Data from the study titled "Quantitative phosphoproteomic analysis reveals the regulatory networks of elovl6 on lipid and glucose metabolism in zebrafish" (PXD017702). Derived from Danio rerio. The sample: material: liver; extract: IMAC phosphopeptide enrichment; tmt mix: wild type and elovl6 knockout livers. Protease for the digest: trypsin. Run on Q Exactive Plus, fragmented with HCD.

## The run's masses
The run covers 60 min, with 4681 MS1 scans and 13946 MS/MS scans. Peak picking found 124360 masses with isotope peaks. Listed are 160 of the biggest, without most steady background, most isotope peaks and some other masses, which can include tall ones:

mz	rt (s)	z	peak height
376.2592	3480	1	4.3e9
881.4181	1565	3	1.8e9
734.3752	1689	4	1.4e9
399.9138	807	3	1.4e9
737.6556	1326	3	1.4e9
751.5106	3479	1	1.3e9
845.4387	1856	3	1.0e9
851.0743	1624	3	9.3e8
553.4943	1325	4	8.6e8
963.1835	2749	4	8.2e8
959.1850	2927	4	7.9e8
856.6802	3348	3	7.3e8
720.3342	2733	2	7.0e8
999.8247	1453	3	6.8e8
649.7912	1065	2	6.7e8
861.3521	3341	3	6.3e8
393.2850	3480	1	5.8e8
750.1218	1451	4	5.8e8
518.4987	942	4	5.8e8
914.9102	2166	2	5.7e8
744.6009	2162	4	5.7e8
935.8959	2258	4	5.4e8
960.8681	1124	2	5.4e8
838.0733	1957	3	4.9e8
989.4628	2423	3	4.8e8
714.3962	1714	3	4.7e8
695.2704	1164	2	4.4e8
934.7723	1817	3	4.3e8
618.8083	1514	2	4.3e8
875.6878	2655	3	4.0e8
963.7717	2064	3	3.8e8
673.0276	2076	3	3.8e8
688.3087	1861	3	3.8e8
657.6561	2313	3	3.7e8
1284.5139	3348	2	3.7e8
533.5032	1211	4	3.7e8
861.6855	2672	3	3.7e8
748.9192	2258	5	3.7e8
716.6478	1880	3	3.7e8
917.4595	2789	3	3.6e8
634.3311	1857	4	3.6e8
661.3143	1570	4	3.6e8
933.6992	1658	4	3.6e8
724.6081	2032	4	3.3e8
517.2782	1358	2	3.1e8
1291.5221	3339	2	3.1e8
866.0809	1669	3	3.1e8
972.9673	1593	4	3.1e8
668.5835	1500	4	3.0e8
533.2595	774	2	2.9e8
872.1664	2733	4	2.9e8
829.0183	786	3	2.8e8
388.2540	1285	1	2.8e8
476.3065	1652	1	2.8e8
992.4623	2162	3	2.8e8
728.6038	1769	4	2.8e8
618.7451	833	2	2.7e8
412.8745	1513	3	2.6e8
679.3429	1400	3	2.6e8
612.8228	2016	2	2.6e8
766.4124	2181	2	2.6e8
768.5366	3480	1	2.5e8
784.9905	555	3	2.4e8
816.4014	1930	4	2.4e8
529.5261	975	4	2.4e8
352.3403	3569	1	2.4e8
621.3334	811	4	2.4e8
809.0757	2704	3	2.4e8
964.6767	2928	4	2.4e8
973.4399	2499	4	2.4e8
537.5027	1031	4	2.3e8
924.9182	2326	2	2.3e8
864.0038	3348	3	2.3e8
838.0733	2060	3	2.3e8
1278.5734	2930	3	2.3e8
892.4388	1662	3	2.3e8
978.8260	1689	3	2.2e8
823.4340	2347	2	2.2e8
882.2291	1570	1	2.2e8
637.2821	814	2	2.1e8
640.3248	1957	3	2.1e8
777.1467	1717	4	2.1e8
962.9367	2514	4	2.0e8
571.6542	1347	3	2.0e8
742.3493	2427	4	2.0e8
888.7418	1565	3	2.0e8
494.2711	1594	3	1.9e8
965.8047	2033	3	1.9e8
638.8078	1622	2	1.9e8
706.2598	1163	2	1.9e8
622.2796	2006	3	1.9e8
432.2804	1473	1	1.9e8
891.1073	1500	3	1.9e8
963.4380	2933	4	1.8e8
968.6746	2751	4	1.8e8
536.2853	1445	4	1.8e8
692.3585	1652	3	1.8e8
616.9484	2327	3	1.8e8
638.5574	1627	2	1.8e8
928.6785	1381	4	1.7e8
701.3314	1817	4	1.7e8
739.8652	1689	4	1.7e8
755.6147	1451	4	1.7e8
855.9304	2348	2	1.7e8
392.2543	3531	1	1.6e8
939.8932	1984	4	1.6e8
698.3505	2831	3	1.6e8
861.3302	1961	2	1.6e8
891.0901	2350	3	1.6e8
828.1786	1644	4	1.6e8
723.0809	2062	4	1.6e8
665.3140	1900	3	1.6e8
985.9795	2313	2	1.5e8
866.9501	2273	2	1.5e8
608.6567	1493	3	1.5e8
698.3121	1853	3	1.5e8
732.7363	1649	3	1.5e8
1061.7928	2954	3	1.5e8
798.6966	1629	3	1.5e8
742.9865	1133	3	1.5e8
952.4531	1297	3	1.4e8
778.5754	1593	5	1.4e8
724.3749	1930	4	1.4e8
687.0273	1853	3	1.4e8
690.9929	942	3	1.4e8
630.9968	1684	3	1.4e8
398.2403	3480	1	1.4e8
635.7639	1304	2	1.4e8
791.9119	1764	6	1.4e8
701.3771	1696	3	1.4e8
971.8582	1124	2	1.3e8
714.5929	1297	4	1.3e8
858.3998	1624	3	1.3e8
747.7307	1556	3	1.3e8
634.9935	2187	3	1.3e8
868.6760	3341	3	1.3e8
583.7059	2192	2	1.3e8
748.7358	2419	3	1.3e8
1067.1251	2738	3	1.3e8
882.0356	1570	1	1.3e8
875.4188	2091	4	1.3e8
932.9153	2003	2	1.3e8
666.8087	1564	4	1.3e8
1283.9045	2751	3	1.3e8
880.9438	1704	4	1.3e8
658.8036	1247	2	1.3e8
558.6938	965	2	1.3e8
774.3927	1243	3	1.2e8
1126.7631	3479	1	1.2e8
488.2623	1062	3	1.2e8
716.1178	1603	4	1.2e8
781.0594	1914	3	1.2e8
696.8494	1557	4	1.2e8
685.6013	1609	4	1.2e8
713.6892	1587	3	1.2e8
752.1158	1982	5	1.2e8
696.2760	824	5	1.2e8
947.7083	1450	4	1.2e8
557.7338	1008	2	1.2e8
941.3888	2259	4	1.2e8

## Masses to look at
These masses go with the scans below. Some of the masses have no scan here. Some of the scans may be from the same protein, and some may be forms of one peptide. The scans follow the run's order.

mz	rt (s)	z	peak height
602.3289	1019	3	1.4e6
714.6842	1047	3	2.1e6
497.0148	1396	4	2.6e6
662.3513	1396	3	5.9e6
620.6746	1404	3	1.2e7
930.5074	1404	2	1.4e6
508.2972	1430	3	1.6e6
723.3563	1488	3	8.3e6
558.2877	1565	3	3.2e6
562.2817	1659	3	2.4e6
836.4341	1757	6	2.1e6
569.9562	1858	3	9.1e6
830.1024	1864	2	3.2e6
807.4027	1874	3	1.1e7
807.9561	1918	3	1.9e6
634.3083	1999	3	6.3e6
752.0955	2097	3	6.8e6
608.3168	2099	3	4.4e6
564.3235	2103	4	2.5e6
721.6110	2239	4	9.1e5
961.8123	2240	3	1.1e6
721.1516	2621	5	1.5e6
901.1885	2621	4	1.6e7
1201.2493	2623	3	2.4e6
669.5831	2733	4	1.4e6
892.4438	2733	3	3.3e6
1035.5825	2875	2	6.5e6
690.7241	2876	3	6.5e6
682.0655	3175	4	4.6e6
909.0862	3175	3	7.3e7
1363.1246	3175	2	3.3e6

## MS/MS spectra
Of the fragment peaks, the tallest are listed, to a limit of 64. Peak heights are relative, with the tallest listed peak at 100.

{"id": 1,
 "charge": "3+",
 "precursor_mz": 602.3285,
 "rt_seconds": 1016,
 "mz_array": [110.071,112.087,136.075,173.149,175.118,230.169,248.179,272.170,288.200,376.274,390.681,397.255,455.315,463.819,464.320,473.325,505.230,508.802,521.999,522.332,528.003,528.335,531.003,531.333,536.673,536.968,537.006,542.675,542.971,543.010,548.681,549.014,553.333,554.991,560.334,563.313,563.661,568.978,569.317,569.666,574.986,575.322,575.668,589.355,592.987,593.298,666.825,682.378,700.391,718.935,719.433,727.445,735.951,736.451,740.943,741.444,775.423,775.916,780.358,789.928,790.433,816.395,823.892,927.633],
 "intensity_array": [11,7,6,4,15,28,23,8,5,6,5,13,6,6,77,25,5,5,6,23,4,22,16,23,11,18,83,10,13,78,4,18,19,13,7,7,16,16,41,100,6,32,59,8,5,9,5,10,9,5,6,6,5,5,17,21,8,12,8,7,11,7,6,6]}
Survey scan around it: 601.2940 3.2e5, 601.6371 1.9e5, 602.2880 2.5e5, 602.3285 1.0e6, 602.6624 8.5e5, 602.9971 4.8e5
Peak annotations: 569.67 is parent-H3PO4+++, 464.32 is y4++, 230.17 is whole tag, 473.33 is y2, 780.36 is b5-H3PO4, 112.09 is immonium R-NH3, 376.27 is y1, 927.63 is y4, 455.32 is y2-H2O, 666.83 is b7++, 390.68 is b5-H3PO4++
Peptide: [TMT6plex]-GRS[Phospho]TS[Phospho]PK[TMT6plex]PK[TMT6plex] (prob. 80%); [TMT6plex]-GRST[Phospho]S[Phospho]PK[TMT6plex]PK[TMT6plex] (prob. 10%)
The peaks do not settle the modification site.

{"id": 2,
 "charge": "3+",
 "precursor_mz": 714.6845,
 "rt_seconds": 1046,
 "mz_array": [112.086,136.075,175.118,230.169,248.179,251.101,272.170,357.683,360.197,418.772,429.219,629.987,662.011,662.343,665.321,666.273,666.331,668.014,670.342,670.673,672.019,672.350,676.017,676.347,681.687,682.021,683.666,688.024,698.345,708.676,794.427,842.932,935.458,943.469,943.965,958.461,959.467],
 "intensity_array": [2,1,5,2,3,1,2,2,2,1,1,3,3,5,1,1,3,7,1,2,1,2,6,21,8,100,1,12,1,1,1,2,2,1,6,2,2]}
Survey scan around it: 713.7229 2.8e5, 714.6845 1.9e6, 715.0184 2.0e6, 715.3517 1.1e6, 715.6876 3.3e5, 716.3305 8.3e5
Peak annotations: 682.02 is parent-H3PO4+++, 175.12 is y1, 357.68 is y6-H3PO4++, 842.93 is b10-H3PO4++, 230.17 is whole tag, 360.20 is y3, 112.09 is immonium R-NH3, 708.68 is parent-H2O+++, 429.22 is y4-H3PO4, 136.08 is immonium Y, 251.10 is int(YS)
Peptide: [TMT6plex]-K[TMT6plex]NYSSYERES[Phospho]QGR (prob. 80%)

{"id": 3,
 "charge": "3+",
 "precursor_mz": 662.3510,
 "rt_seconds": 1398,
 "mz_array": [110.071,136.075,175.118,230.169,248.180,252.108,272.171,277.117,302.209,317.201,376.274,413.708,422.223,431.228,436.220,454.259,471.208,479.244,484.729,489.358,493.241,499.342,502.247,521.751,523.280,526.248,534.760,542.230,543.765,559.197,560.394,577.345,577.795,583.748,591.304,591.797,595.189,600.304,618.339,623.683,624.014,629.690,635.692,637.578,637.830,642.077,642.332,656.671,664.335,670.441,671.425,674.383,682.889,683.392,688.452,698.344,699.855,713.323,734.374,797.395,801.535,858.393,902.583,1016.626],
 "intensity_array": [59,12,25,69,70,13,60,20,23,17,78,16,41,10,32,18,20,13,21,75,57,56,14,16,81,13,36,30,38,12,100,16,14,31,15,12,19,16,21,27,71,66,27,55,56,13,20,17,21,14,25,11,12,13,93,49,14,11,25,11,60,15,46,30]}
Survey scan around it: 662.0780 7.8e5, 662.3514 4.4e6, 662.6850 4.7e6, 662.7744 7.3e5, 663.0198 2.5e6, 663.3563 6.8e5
Peak annotations: 560.39 is y3, 688.45 is y4, 523.28 is b3-H3PO4, 376.27 is y1, 489.36 is y2, 230.17 is whole tag, 629.69 is parent-H3PO4+++, 801.54 is y5, 110.07 is immonium H, 493.24 is b7-H3PO4++, 902.58 is y6, 543.77 is b8-H3PO4++, 436.22 is b6-H3PO4++, 583.75 is b8-H2O++, 542.23 is b7++, 1016.63 is y7, 671.43 is y4-NH3, 734.37 is b5-H3PO4, 664.34 is b10-H3PO4++, 454.26 is b2, 656.67 is parent-NH3+++, 317.20 is b1, 577.35 is y8++, 600.30 is b9-H3PO4++, 670.44 is y4-H2O, 699.86 is b11-H3PO4++, 252.11 is int(NH), 683.39 is y10++ M+1, 682.89 is y10++, 713.32 is b10++, 674.38 is y10-NH3++
Peptide: [TMT6plex]-SHS[Phospho]PNHNTLQALK[TMT6plex] (prob. 99%)

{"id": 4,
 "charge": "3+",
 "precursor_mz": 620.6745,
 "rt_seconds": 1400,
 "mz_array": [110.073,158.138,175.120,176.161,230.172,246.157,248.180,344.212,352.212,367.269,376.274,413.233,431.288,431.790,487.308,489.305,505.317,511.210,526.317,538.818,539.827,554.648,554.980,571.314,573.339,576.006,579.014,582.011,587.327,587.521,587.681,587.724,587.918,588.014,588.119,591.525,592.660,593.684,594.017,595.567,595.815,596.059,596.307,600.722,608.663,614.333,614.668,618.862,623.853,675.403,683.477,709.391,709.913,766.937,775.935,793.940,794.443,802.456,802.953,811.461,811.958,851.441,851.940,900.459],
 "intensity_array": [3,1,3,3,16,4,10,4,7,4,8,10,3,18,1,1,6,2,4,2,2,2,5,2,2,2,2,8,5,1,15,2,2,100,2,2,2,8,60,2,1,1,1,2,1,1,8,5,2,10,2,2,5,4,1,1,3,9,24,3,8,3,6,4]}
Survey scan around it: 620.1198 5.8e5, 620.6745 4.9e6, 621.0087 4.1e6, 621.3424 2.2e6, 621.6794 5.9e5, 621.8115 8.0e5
Peak annotations: 588.01 is parent-H3PO4+++, 431.79 is y3++, 230.17 is whole tag, 413.23 is b2-H3PO4, 675.40 is y8++, 614.67 is parent-H2O+++, 376.27 is y1, 618.86 is y7++, 709.91 is y9-H3PO4++, 344.21 is b1, 367.27 is y2++, 526.32 is b3-H3PO4, 900.46 is b7-H3PO4, 539.83 is y5++, 511.21 is b2, 489.31 is y4++, 487.31 is int(EK[TMT6plex])
Peptide: [TMT6plex]-NS[Phospho]LASTDEK[TMT6plex]K[TMT6plex] (prob. 99%)

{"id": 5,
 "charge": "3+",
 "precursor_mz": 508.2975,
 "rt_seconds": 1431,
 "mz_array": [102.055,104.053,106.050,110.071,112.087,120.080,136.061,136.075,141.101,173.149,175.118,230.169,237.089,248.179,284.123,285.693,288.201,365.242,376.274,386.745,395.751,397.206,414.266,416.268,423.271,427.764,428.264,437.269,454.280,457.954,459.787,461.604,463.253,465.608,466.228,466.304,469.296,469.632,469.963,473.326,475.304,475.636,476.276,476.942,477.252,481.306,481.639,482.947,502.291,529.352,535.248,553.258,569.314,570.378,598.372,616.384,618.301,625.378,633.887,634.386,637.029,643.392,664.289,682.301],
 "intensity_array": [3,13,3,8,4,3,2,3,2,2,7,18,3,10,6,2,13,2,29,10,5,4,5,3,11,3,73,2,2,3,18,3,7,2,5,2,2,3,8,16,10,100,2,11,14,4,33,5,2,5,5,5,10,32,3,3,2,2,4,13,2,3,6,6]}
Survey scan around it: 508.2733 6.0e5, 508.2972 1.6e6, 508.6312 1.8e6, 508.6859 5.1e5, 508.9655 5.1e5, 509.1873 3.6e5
Peak annotations: 475.64 is parent-H3PO4+++, 428.26 is b6-H3PO4++, 570.38 is y3, 376.27 is y1, 230.17 is whole tag, 473.33 is y2, 477.25 is b6++, 386.75 is b5++, 529.35 is b3, 112.09 is immonium R-NH3, 416.27 is b2, 598.37 is b4-H2O, 616.38 is b4, 502.29 is parent-H2O+++, 285.69 is y3++
Peptide: [TMT6plex]-SVISRT[Phospho]PPK[TMT6plex] (prob. 98%)

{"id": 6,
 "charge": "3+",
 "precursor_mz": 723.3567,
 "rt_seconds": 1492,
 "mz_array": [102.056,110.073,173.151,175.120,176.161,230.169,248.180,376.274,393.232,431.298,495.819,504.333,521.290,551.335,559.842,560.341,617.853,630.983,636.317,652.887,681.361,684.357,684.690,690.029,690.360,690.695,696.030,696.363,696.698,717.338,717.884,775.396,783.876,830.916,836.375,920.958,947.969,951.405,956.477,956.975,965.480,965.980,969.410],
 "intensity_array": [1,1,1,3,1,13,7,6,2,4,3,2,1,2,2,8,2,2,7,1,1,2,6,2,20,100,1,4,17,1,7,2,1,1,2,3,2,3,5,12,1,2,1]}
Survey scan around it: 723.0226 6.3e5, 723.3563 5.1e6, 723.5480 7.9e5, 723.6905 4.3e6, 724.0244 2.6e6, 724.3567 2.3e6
Peak annotations: 690.70 is parent-H3PO4+++, 230.17 is whole tag, 560.34 is y5++, 717.88 is y8-H3PO4++, 636.32 is b3, 376.27 is y1, 431.30 is y3++, 495.82 is y4++, 951.41 is b6-H3PO4, 393.23 is b1, 617.85 is y6++, 504.33 is y2, 775.40 is y9-H3PO4++, 836.38 is b5-H3PO4, 551.34 is y5-H2O++, 521.29 is b2, 783.88 is b9-H3PO4++
Peptide: [TMT6plex]-YQDMS[Phospho]DEEK[TMT6plex]QK[TMT6plex] (prob. 99%)

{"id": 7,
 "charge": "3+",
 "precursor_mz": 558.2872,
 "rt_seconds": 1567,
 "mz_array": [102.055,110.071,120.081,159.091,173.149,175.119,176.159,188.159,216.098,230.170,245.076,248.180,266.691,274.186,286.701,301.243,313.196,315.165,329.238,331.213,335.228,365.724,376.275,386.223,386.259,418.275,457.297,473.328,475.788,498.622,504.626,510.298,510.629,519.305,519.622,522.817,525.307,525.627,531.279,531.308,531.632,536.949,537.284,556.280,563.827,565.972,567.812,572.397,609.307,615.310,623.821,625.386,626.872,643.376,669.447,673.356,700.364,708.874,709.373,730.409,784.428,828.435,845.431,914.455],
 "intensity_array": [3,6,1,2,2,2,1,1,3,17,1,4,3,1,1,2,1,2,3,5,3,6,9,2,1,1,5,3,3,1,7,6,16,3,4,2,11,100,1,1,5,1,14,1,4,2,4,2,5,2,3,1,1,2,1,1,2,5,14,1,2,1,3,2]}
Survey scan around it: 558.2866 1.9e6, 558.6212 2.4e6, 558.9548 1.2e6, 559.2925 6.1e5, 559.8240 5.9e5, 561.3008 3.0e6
Peak annotations: 525.63 is parent-H3PO4+++, 230.17 is whole tag, 376.28 is y1, 365.72 is y4-H3PO4++, 331.21 is y3++, 457.30 is b2, 623.82 is y8-H3PO4++, 329.24 is b1, 102.06 is immonium E, 266.69 is y2++, 845.43 is b5, 159.09 is immonium W, 301.24 is a1, 914.46 is b6-H3PO4, 643.38 is b3, 730.41 is b4
Peptide: [TMT6plex]-VQWSDS[Phospho]ERK[TMT6plex] (prob. 98%)

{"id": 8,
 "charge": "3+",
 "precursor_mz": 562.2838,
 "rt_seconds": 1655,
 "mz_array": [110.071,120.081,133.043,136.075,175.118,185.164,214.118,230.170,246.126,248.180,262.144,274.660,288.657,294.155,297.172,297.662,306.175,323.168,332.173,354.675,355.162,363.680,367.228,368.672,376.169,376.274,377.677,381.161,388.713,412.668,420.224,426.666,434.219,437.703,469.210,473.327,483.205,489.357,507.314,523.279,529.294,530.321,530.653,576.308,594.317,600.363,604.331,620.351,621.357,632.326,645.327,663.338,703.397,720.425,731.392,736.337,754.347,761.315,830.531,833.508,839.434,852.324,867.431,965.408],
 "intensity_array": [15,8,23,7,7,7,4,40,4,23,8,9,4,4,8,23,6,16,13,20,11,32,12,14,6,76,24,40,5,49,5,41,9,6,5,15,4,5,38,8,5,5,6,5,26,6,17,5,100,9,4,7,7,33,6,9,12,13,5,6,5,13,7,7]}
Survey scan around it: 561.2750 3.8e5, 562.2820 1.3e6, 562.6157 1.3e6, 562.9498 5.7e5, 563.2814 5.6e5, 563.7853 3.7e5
Peak annotations: 621.36 is y3, 376.27 is y1, 426.67 is b5++, 230.17 is whole tag, 507.31 is y2, 720.43 is y4, 594.32 is b4-H3PO4, 377.68 is b5-H3PO4++, 133.04 is immonium C(cam), 297.66 is b4-H3PO4++, 604.33 is y3-NH3, 110.07 is immonium H, 852.32 is b5, 367.23 is b1, 754.35 is b5-H3PO4, 434.22 is b6-H3PO4++, 523.28 is b3-H3PO4, 262.14 is b3-H3PO4++, 867.43 is b6-H3PO4, 703.40 is y4-NH3, 965.41 is b6, 833.51 is y5, 214.12 is int(VN), 483.21 is b6++
Peptide: [TMT6plex]-HSS[Phospho]AC[Carbamidomethyl]LVNMK[TMT6plex] (prob. 50%); [TMT6plex]-HS[Phospho]SAC[Carbamidomethyl]LVNMK[TMT6plex] (prob. 50%)
The peaks do not settle the modification site.

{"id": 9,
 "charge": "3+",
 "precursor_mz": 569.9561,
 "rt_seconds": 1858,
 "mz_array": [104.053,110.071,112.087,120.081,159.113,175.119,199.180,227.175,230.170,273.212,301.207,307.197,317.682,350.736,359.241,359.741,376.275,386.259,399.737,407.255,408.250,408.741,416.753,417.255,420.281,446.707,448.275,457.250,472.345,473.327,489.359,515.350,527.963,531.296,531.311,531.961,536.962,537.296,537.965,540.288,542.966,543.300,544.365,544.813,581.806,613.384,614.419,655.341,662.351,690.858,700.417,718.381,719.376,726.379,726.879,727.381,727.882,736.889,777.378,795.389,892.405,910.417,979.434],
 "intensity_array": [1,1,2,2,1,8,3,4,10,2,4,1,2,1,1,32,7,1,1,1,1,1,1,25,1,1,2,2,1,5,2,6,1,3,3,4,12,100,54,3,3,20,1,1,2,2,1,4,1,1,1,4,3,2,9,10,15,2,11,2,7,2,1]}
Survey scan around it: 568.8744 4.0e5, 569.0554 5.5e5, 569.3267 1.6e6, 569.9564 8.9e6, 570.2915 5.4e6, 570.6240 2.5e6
Peak annotations: 537.30 is parent-H3PO4+++, 359.74 is y4++, 417.26 is y5++, 777.38 is b5-H3PO4, 230.17 is whole tag, 175.12 is y1, 892.41 is b6-H3PO4, 515.35 is y2-NH3, 301.21 is b1, 718.38 is b9-H3PO4++, 655.34 is y9-H3PO4++, 531.31 is b3-H3PO4, 540.29 is y7++, 448.28 is b2, 581.81 is y8-H3PO4++, 273.21 is a1, 120.08 is immonium F, 112.09 is immonium R-NH3, 979.43 is b7-H3PO4, 408.25 is y5-H2O++, 408.74 is y5-NH3++, 420.28 is a2, 104.05 is immonium M, 662.35 is b4-H3PO4, 614.42 is y3-NH3, 350.74 is y4-H2O++, 544.37 is int(SVK[TMT6plex])
Peptide: [TMT6plex]-AFT[Phospho]MDDSVK[TMT6plex]R (prob. 99%)

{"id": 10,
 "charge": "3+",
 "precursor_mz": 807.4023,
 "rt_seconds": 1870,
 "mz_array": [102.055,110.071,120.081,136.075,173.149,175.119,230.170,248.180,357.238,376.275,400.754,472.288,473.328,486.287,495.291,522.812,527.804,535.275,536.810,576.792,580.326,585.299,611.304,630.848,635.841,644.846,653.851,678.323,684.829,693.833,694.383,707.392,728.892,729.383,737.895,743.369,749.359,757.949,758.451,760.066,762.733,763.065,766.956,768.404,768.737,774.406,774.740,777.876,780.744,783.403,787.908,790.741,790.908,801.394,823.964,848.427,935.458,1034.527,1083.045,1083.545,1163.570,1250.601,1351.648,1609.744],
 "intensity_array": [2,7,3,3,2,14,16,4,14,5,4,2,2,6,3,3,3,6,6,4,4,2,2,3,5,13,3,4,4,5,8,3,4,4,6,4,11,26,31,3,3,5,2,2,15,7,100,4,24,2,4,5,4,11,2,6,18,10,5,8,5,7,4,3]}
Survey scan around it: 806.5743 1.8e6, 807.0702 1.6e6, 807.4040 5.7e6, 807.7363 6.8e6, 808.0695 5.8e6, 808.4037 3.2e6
Peak annotations: 774.74 is parent-H3PO4+++, 935.46 is y8, 230.17 is whole tag, 175.12 is y1, 357.24 is b3-H3PO4++, 644.85 is b9-H3PO4++, 749.36 is y6, 801.39 is parent-H2O+++, 1034.53 is y9, 694.38 is b10-H3PO4++, 1250.60 is y11, 486.29 is b6-H3PO4++, 737.90 is b11-H3PO4++, 535.28 is b6++, 536.81 is b7-H3PO4++, 848.43 is y7, 1163.57 is y10, 693.83 is b9++, 576.79 is b7-H2O++, 678.32 is y5, 580.33 is b8-H3PO4++, 400.75 is b4-H3PO4++, 777.88 is b11-H2O++, 684.83 is b9-H2O++, 1351.65 is y12, 743.37 is b10++, 1609.74 is y15, 102.06 is immonium E
Peptide: [TMT6plex]-K[TMT6plex]GS[Phospho]SGNTSEVSVAC[Carbamidomethyl]LTER (prob. 95%)

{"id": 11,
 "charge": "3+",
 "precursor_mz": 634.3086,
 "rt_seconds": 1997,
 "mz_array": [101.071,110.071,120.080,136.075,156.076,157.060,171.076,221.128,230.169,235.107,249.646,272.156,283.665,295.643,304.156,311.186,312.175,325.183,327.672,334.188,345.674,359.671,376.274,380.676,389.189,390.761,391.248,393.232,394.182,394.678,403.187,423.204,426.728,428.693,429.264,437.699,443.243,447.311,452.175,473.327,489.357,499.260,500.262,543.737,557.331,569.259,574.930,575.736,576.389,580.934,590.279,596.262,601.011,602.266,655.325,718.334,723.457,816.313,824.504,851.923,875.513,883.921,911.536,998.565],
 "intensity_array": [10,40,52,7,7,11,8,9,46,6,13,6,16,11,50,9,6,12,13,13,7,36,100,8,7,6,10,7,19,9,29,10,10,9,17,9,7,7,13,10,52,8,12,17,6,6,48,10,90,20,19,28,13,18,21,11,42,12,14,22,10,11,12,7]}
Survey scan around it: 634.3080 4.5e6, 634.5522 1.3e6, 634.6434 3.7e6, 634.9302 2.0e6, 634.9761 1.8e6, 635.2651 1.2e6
Peak annotations: 376.27 is y1, 576.39 is y3, 120.08 is immonium F, 489.36 is y2, 230.17 is whole tag, 723.46 is y4, 590.28 is b4-H3PO4, 824.50 is y5, 911.54 is y6, 816.31 is b5, 718.33 is b5-H3PO4, 101.07 is immonium Q, 443.24 is b3-H3PO4, 998.57 is y7
Peptide: [TMT6plex]-SGS[Phospho]M[Oxidation]QSSSTFSLK[TMT6plex] (prob. 60%); [TMT6plex]-S[Phospho]GSM[Oxidation]QSSSTFSLK[TMT6plex] (prob. 35%)
The peaks do not settle the modification site.

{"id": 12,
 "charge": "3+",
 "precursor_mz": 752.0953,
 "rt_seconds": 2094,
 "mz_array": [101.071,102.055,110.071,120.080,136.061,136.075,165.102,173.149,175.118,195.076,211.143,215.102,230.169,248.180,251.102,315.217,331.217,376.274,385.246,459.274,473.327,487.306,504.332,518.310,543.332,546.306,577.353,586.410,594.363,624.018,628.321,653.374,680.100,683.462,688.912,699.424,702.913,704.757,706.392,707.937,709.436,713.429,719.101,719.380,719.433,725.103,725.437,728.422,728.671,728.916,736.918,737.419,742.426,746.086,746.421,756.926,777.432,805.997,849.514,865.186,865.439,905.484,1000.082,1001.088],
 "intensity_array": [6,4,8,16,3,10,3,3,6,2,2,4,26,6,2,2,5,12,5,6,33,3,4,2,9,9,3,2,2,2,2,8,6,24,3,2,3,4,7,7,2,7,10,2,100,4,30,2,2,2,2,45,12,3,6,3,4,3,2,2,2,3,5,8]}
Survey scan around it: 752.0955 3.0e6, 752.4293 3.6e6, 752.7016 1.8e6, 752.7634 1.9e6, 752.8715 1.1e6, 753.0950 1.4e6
Peak annotations: 719.43 is parent-H3PO4+++, 737.42 is b12-H3PO4++, 473.33 is y2, 230.17 is whole tag, 683.46 is y4, 742.43 is b5, 376.27 is y1, 546.31 is b3, 653.37 is b10++, 707.94 is y11-H3PO4++, 101.07 is immonium Q, 746.42 is parent-NH3+++, 459.27 is b2, 331.22 is b1, 504.33 is y7-H3PO4++, 746.09 is parent-H2O+++, 702.91 is b11++, 806.00 is y13-H3PO4++, 756.93 is y11++, 211.14 is int(PL), 518.31 is a3, 849.51 is y14-H3PO4++, 586.41 is y3
Peptide: [TMT6plex]-TQSPVPPVNRVS[Phospho]PLPK[TMT6plex] (prob. 99%)

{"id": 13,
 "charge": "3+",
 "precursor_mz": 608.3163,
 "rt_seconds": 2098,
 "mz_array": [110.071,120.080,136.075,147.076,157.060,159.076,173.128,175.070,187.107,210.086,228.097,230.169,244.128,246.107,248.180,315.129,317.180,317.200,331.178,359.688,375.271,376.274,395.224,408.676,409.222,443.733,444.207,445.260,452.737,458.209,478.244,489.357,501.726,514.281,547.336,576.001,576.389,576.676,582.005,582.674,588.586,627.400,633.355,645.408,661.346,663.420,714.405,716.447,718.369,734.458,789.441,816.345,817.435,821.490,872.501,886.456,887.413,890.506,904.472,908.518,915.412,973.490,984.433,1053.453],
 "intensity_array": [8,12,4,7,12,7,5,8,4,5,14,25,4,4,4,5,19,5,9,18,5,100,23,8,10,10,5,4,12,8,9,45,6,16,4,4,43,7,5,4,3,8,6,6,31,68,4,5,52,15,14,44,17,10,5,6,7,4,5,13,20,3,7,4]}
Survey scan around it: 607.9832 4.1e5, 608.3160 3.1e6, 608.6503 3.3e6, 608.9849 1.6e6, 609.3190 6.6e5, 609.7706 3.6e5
Peak annotations: 376.27 is y1, 663.42 is y4, 718.37 is b5-H3PO4, 489.36 is y2, 816.35 is b5, 576.39 is y3, 661.35 is b4-H3PO4, 230.17 is whole tag, 915.41 is b6, 817.44 is b6-H3PO4, 514.28 is b3-H3PO4, 734.46 is y5, 228.10 is int(SSA-H2O), 908.52 is y7, 157.06 is int(SS-H2O), 120.08 is immonium F, 821.49 is y6, 175.07 is int(SS), 984.43 is b7-H2O, 887.41 is a6, 159.08 is int(SA), 147.08 is int(SS-CO), 645.41 is y4-H2O, 904.47 is b7-H3PO4, 317.20 is b1, 716.45 is y5-H2O, 445.26 is b2, 890.51 is y7-H2O, 244.13 is int(GVS), 187.11 is int(VS), 246.11 is int(SSA)
Peptide: [TMT6plex]-SQS[Phospho]FGVSSASSIK[TMT6plex] (prob. 99%)

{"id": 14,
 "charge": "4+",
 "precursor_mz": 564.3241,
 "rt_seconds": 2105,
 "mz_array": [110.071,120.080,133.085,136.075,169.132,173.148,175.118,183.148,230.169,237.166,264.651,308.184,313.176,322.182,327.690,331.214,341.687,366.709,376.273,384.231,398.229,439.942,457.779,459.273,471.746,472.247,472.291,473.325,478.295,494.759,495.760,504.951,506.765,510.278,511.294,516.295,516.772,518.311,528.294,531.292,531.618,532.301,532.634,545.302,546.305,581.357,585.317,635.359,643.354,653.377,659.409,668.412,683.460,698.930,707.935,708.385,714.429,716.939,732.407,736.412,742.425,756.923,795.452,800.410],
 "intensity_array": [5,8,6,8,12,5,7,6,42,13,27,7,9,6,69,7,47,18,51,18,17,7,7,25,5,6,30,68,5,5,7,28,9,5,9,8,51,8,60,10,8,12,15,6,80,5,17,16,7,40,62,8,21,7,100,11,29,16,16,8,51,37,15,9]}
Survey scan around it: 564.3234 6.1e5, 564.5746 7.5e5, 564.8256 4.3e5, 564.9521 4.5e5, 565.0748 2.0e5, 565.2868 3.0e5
Same neutral mass as scan 12, in a different charge state and at about the same time. Recurring here: scan 12's b2, b3, b5, b10++, y1, y2, y4 and y11++.
Peak annotations: 707.94 is y11-H3PO4++, 546.31 is b3, 473.33 is y2, 659.41 is y10-H3PO4++, 528.29 is b3-H2O, 376.27 is y1, 742.43 is b5, 230.17 is whole tag, 653.38 is b10++, 756.92 is y11++, 714.43 is a5, 504.95 is y11+++, 459.27 is b2, 683.46 is y4, 237.17 is y2++, 518.31 is a3, 331.21 is b1, 643.35 is b4
Peptide: [TMT6plex]-TQSPVPPVNRVS[Phospho]PLPK[TMT6plex] (prob. 99%)

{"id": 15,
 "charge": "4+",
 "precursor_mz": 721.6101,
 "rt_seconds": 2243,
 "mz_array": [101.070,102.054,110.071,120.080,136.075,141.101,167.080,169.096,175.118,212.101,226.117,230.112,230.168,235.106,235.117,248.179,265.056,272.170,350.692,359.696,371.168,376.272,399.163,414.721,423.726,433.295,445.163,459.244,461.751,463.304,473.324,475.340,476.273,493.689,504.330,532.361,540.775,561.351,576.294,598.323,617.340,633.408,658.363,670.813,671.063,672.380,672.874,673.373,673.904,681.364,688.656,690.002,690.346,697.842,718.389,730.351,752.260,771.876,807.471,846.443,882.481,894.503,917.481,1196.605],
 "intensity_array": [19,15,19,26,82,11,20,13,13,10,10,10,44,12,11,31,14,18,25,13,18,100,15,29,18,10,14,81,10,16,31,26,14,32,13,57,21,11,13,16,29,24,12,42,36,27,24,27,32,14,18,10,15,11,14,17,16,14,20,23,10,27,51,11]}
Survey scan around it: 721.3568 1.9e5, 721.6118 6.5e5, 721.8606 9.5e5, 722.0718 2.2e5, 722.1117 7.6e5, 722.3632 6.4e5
Peak annotations: 376.27 is y1, 136.08 is immonium Y, 532.36 is y3, 917.48 is b7, 230.17 is whole tag, 617.34 is b4, 894.50 is y7, 120.08 is immonium F, 475.34 is y2, 633.41 is y4, 846.44 is b6, 807.47 is y6, 101.07 is immonium Q, 730.35 is y12++, 598.32 is y10++, 681.36 is y12-H3PO4++, 718.39 is b5
Peptide: [TMT6plex]-TASQTQAYASSVPS[Phospho]PGFSSSTGVK[TMT6plex] (prob. 90%)

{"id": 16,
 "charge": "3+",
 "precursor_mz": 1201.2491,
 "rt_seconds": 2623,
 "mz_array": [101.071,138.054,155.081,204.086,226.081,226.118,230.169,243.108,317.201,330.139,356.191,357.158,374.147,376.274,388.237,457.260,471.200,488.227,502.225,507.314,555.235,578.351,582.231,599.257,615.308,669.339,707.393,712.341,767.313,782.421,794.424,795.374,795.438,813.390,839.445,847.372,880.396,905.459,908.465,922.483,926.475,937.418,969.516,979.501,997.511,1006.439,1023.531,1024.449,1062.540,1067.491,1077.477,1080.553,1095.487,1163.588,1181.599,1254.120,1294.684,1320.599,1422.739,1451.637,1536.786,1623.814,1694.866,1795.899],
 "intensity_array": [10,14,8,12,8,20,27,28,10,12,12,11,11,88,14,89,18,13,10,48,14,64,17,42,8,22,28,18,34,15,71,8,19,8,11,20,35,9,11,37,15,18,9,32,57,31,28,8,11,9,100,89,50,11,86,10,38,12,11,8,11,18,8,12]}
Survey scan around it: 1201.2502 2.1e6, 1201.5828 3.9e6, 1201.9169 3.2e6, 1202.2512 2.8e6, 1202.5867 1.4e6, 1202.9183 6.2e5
Peak annotations: 1077.48 is b9-H2O, 457.26 is b3-H3PO4, 1080.55 is y8, 376.27 is y1, 1181.60 is y9, 794.42 is y5, 578.35 is y3, 997.51 is b9-H3PO4, 1095.49 is b9, 507.31 is y2, 599.26 is int(PGAMNQ), 1294.68 is y10, 922.48 is y6, 880.40 is b6, 767.31 is b5, 1006.44 is b8-H2O, 707.39 is y4, 243.11 is int(NQ), 1023.53 is y7, 230.17 is whole tag, 669.34 is b5-H3PO4, 226.12 is int(APG), 937.42 is b7, 1623.81 is y13, 471.20 is int(PGAMN), 926.48 is b8-H3PO4, 782.42 is b6-H3PO4, 555.24 is b3, 388.24 is b2, 356.19 is int(NQI), 330.14 is int(SNQ), 1320.60 is b12, 1795.90 is y15, 1163.59 is y9-H2O, 1536.79 is y12, 839.45 is b7-H3PO4, 357.16 is int(PGAM), 1422.74 is y11, 374.15 is int(MNQ), 1062.54 is y8-H2O, 317.20 is b1, 1254.12 is y22++, 101.07 is immonium Q, 1067.49 is a9, 905.46 is y6-NH3, 155.08 is int(PG), 1451.64 is b13, 1024.45 is b8
Peptide: [TMT6plex]-SAS[Phospho]PDLGSAPGAMNQITASNQLTGTQSEAMK[TMT6plex] (prob. 99%)

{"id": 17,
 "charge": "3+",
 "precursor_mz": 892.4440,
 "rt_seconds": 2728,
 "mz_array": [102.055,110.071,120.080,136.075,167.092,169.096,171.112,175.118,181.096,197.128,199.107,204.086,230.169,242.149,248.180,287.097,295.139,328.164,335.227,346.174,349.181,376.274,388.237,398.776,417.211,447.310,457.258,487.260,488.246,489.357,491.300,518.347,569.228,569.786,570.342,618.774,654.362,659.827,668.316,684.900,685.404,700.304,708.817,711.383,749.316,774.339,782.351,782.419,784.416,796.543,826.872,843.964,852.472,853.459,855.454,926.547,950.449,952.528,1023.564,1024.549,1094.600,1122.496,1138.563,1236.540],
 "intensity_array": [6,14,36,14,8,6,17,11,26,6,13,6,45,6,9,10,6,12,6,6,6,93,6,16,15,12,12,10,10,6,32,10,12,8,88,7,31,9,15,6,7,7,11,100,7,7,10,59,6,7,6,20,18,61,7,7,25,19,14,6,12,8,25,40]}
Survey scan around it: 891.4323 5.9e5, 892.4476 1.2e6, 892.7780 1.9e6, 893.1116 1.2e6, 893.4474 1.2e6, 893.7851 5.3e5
Peak annotations: 711.38 is y4, 376.27 is y1, 570.34 is b4-H3PO4, 853.46 is y6, 782.42 is y5, 230.17 is whole tag, 1236.54 is b10, 120.08 is immonium F, 491.30 is y2, 654.36 is y3, 181.10 is int(PT-H2O), 1138.56 is b10-H3PO4, 950.45 is b7, 952.53 is y7, 852.47 is b7-H3PO4, 171.11 is int(AV), 668.32 is b4, 417.21 is int(PTFA), 1023.56 is y8, 136.08 is immonium Y, 199.11 is int(PT), 569.23 is int(PGQN[Deamidated]GN), 457.26 is b3-H3PO4, 328.16 is int(PTF-H2O), 1094.60 is y9, 488.25 is int(PTFAA), 287.10 is int(N[Deamidated]GN), 1122.50 is b9, 242.15 is int(AAV), 388.24 is b2, 346.17 is int(PTF)
Peptide: [TMT6plex]-SAS[Phospho]LPGQN[Deamidated]GNPTFAAVAAGYDK[TMT6plex] (prob. 85%)

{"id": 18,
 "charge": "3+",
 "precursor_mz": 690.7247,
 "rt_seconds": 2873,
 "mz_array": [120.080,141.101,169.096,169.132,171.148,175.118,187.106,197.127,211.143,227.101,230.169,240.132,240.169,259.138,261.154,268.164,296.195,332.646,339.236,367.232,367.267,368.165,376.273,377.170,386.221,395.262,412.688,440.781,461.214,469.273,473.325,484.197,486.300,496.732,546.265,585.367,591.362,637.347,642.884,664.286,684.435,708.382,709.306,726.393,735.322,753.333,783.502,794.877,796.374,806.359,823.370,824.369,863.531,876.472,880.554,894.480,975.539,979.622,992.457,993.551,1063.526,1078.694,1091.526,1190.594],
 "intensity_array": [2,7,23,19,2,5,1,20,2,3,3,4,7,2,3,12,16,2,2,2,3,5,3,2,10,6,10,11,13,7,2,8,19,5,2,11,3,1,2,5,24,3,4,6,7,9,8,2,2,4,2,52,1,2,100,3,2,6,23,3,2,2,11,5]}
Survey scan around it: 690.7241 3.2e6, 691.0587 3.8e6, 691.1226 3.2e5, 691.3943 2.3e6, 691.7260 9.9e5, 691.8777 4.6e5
Peak annotations: 880.55 is y8, 824.37 is b6, 684.44 is y6, 992.46 is b8, 169.10 is int(AP), 197.13 is int(VP), 486.30 is y4, 169.13 is int(VP-CO), 296.20 is int(VVP), 268.16 is int(PAV), 1091.53 is b9, 585.37 is y5, 440.78 is y8++, 386.22 is b2-H3PO4, 753.33 is b5, 484.20 is b2, 783.50 is y7, 141.10 is int(AP-CO), 469.27 is y4-NH3, 735.32 is b5-H2O, 979.62 is y9, 395.26 is int(VVPV), 726.39 is b6-H3PO4, 175.12 is y1, 664.29 is b4-H2O, 1190.59 is b10, 240.13 is int(AAP), 806.36 is b6-H2O, 894.48 is b8-H3PO4, 230.17 is whole tag, 993.55 is b9-H3PO4, 259.14 is y2-NH3, 367.23 is int(PAVV), 1078.69 is y10, 1063.53 is a9, 796.37 is a6, 211.14 is int(PI), 863.53 is y8-NH3
Peptide: [TMT6plex]-SS[Phospho]PTAAPAVVPVVVPITR (prob. 90%); [TMT6plex]-S[Phospho]SPTAAPAVVPVVVPITR (prob. 10%)
The peaks do not settle the modification site.

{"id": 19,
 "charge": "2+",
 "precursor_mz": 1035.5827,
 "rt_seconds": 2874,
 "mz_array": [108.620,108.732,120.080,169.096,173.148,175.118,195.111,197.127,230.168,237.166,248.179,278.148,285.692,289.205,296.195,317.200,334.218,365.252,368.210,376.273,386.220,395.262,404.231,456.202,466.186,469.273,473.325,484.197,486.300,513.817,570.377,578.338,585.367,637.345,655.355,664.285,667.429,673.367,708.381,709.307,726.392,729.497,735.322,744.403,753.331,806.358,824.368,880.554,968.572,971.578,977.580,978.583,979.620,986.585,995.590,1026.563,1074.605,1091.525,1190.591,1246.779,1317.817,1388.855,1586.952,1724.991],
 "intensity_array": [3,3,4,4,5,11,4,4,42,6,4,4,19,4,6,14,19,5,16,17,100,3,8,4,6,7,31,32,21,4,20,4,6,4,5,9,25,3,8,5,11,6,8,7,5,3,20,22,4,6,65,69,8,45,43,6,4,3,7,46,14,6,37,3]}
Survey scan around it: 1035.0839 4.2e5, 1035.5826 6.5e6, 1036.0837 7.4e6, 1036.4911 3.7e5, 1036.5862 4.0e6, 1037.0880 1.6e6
The same neutral mass as scan 18, in a different charge state and at about the same time. The peaks in common include scan 18's b6, b9, b10, y1, y4, y5, y8 and y9.
Peak annotations: 386.22 is b2-H3PO4, 1246.78 is y12, 986.59 is parent-H3PO4++, 230.17 is whole tag, 1586.95 is y16, 484.20 is b2, 880.55 is y8, 486.30 is y4, 824.37 is b6, 317.20 is b1, 1317.82 is y13, 726.39 is b6-H3PO4, 175.12 is y1, 664.29 is b4-H2O, 735.32 is b5-H2O, 979.62 is y9, 469.27 is y4-NH3, 1190.59 is b10, 1026.56 is parent-H2O++, 466.19 is b2-H2O, 1388.86 is y14, 585.37 is y5, 296.20 is int(VVP), 753.33 is b5, 655.36 is b5-H3PO4, 197.13 is int(VP), 289.21 is a1, 169.10 is int(AP), 456.20 is a2, 395.26 is int(VVPV), 806.36 is b6-H2O, 1091.53 is b9
Peptide: [TMT6plex]-SS[Phospho]PTAAPAVVPVVVPITR (prob. 99%)

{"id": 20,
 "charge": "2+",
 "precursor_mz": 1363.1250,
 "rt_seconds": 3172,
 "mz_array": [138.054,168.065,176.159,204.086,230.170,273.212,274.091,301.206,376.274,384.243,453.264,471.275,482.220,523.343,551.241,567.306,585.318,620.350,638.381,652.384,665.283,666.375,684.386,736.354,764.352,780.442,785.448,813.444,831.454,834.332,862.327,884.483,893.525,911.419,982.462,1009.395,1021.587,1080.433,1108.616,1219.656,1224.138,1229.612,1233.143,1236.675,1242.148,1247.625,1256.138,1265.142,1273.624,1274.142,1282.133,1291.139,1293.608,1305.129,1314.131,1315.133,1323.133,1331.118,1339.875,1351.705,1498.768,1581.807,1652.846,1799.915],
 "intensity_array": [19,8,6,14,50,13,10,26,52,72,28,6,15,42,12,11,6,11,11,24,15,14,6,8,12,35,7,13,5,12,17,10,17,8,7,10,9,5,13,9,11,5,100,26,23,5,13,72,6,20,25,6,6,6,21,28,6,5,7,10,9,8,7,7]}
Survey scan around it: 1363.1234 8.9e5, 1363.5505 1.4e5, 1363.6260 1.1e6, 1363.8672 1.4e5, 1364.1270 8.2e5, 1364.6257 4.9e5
Peak annotations: 384.24 is b2-H3PO4, 376.27 is y1, 230.17 is whole tag, 523.34 is y2, 780.44 is y4, 301.21 is b1, 1236.68 is y8, 652.38 is y3, 1314.13 is parent-H3PO4++, 893.53 is y5, 862.33 is b5, 665.28 is b4-H3PO4, 482.22 is b2, 1108.62 is y7, 273.21 is a1, 764.35 is b5-H3PO4, 551.24 is b3-H3PO4, 834.33 is a5, 1009.40 is b6, 1351.71 is y9, 1021.59 is y6, 1498.77 is y10, 1219.66 is y8-NH3, 1581.81 is y11-CH4SO, 911.42 is b6-H3PO4, 1652.85 is y12-CH4SO, 1799.92 is y13-CH4SO, 982.46 is b7-H3PO4, 1331.12 is parent-CH4SO++, 1080.43 is b7
Peptide: [TMT6plex]-AT[Phospho]S[Phospho]NVFAM[Oxidation]FDQSQIQEFK[TMT6plex] (prob. 99%)

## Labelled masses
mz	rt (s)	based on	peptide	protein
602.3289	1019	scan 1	[TMT6plex]-GRS[Phospho]TS[Phospho]PK[TMT6plex]PK[TMT6plex] (site uncertain)	mycbp2
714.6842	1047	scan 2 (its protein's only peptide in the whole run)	[TMT6plex]-K[TMT6plex]NYSSYERES[Phospho]QGR (uncertain)	wu:fb93h01, if the peptide is right (rests on one peptide)
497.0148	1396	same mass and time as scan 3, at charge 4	[TMT6plex]-SHS[Phospho]PNHNTLQALK[TMT6plex]	mycbp2
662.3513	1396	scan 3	[TMT6plex]-SHS[Phospho]PNHNTLQALK[TMT6plex]	mycbp2
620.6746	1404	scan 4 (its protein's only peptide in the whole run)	[TMT6plex]-NS[Phospho]LASTDEK[TMT6plex]K[TMT6plex]	lrp1ab (rests on one peptide)
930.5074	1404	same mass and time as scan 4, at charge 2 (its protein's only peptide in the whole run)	[TMT6plex]-NS[Phospho]LASTDEK[TMT6plex]K[TMT6plex]	lrp1ab (rests on one peptide)
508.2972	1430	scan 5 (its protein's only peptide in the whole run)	[TMT6plex]-SVISRT[Phospho]PPK[TMT6plex]	katnb1 (rests on one peptide)
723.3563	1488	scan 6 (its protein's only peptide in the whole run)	[TMT6plex]-YQDMS[Phospho]DEEK[TMT6plex]QK[TMT6plex]	ola1 (rests on one peptide)
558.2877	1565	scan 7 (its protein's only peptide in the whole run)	[TMT6plex]-VQWSDS[Phospho]ERK[TMT6plex]	hbba2 (or a close relative) (rests on one peptide)
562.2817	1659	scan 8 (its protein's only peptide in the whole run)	[TMT6plex]-HSS[Phospho]AC[Carbamidomethyl]LVNMK[TMT6plex] (site uncertain)	SH2 domain-containing adapter protein F isoform X1 (A0AC58HUL0) (rests on one peptide)
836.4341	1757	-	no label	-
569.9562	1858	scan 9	[TMT6plex]-AFT[Phospho]MDDSVK[TMT6plex]R	lmo7a
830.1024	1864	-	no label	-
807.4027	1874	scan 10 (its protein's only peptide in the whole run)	[TMT6plex]-K[TMT6plex]GS[Phospho]SGNTSEVSVAC[Carbamidomethyl]LTER	specc1la (rests on one peptide)
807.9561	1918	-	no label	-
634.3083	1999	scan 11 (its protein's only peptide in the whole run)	[TMT6plex]-SGS[Phospho]M[Oxidation]QSSSTFSLK[TMT6plex] (site uncertain)	tmem131 (rests on one peptide)
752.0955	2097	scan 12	[TMT6plex]-TQSPVPPVNRVS[Phospho]PLPK[TMT6plex]	lmo7a
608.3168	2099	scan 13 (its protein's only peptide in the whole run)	[TMT6plex]-SQS[Phospho]FGVSSASSIK[TMT6plex]	smtnl (rests on one peptide)
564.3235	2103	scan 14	[TMT6plex]-TQSPVPPVNRVS[Phospho]PLPK[TMT6plex]	lmo7a
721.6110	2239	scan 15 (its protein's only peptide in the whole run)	[TMT6plex]-TASQTQAYASSVPS[Phospho]PGFSSSTGVK[TMT6plex]	qser1 (rests on one peptide)
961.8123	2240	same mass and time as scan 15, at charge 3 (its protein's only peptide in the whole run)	[TMT6plex]-TASQTQAYASSVPS[Phospho]PGFSSSTGVK[TMT6plex]	qser1 (rests on one peptide)
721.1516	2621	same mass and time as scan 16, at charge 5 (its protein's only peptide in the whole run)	[TMT6plex]-SAS[Phospho]PDLGSAPGAMNQITASNQLTGTQSEAMK[TMT6plex]	caprin1b (rests on one peptide)
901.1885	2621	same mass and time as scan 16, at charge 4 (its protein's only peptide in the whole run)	[TMT6plex]-SAS[Phospho]PDLGSAPGAMNQITASNQLTGTQSEAMK[TMT6plex]	caprin1b (rests on one peptide)
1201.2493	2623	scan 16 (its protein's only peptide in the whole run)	[TMT6plex]-SAS[Phospho]PDLGSAPGAMNQITASNQLTGTQSEAMK[TMT6plex]	caprin1b (rests on one peptide)
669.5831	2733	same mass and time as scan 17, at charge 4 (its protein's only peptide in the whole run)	[TMT6plex]-SAS[Phospho]LPGQN[Deamidated]GNPTFAAVAAGYDK[TMT6plex]	tmem131 (rests on one peptide)
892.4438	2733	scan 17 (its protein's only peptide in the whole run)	[TMT6plex]-SAS[Phospho]LPGQN[Deamidated]GNPTFAAVAAGYDK[TMT6plex]	tmem131 (rests on one peptide)
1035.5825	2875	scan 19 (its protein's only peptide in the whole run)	[TMT6plex]-SS[Phospho]PTAAPAVVPVVVPITR	ktn1 (rests on one peptide)
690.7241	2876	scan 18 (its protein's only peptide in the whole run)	[TMT6plex]-SS[Phospho]PTAAPAVVPVVVPITR (site uncertain)	ktn1 (rests on one peptide)
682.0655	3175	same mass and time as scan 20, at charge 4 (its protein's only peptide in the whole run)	[TMT6plex]-AT[Phospho]S[Phospho]NVFAM[Oxidation]FDQSQIQEFK[TMT6plex]	myl9a (rests on one peptide)
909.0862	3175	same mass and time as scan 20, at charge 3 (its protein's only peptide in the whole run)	[TMT6plex]-AT[Phospho]S[Phospho]NVFAM[Oxidation]FDQSQIQEFK[TMT6plex]	myl9a (rests on one peptide)
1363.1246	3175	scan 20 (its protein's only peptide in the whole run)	[TMT6plex]-AT[Phospho]S[Phospho]NVFAM[Oxidation]FDQSQIQEFK[TMT6plex]	myl9a (rests on one peptide)

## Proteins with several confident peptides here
- Scans 1 and 3: 2 peptides of E3 ubiquitin-protein ligase MYCBP2 (mycbp2, F1RD40). These scans cover residues 2690-2702 and 2795-2803 of its 4574 residues.
- Scans 9, 12 and 14: 2 peptides of LIM domain only protein 7 isoform X1 (lmo7a, A0A8M9QJL3). These scans cover residues 1089-1098 and 1141-1156 of its 1893 residues.
- Scans 11 and 17: 2 peptides of Transmembrane protein 131 isoform X1 (tmem131, A0A8M2BDB2). These scans cover residues 1212-1224 and 1579-1600 of its 1800 residues.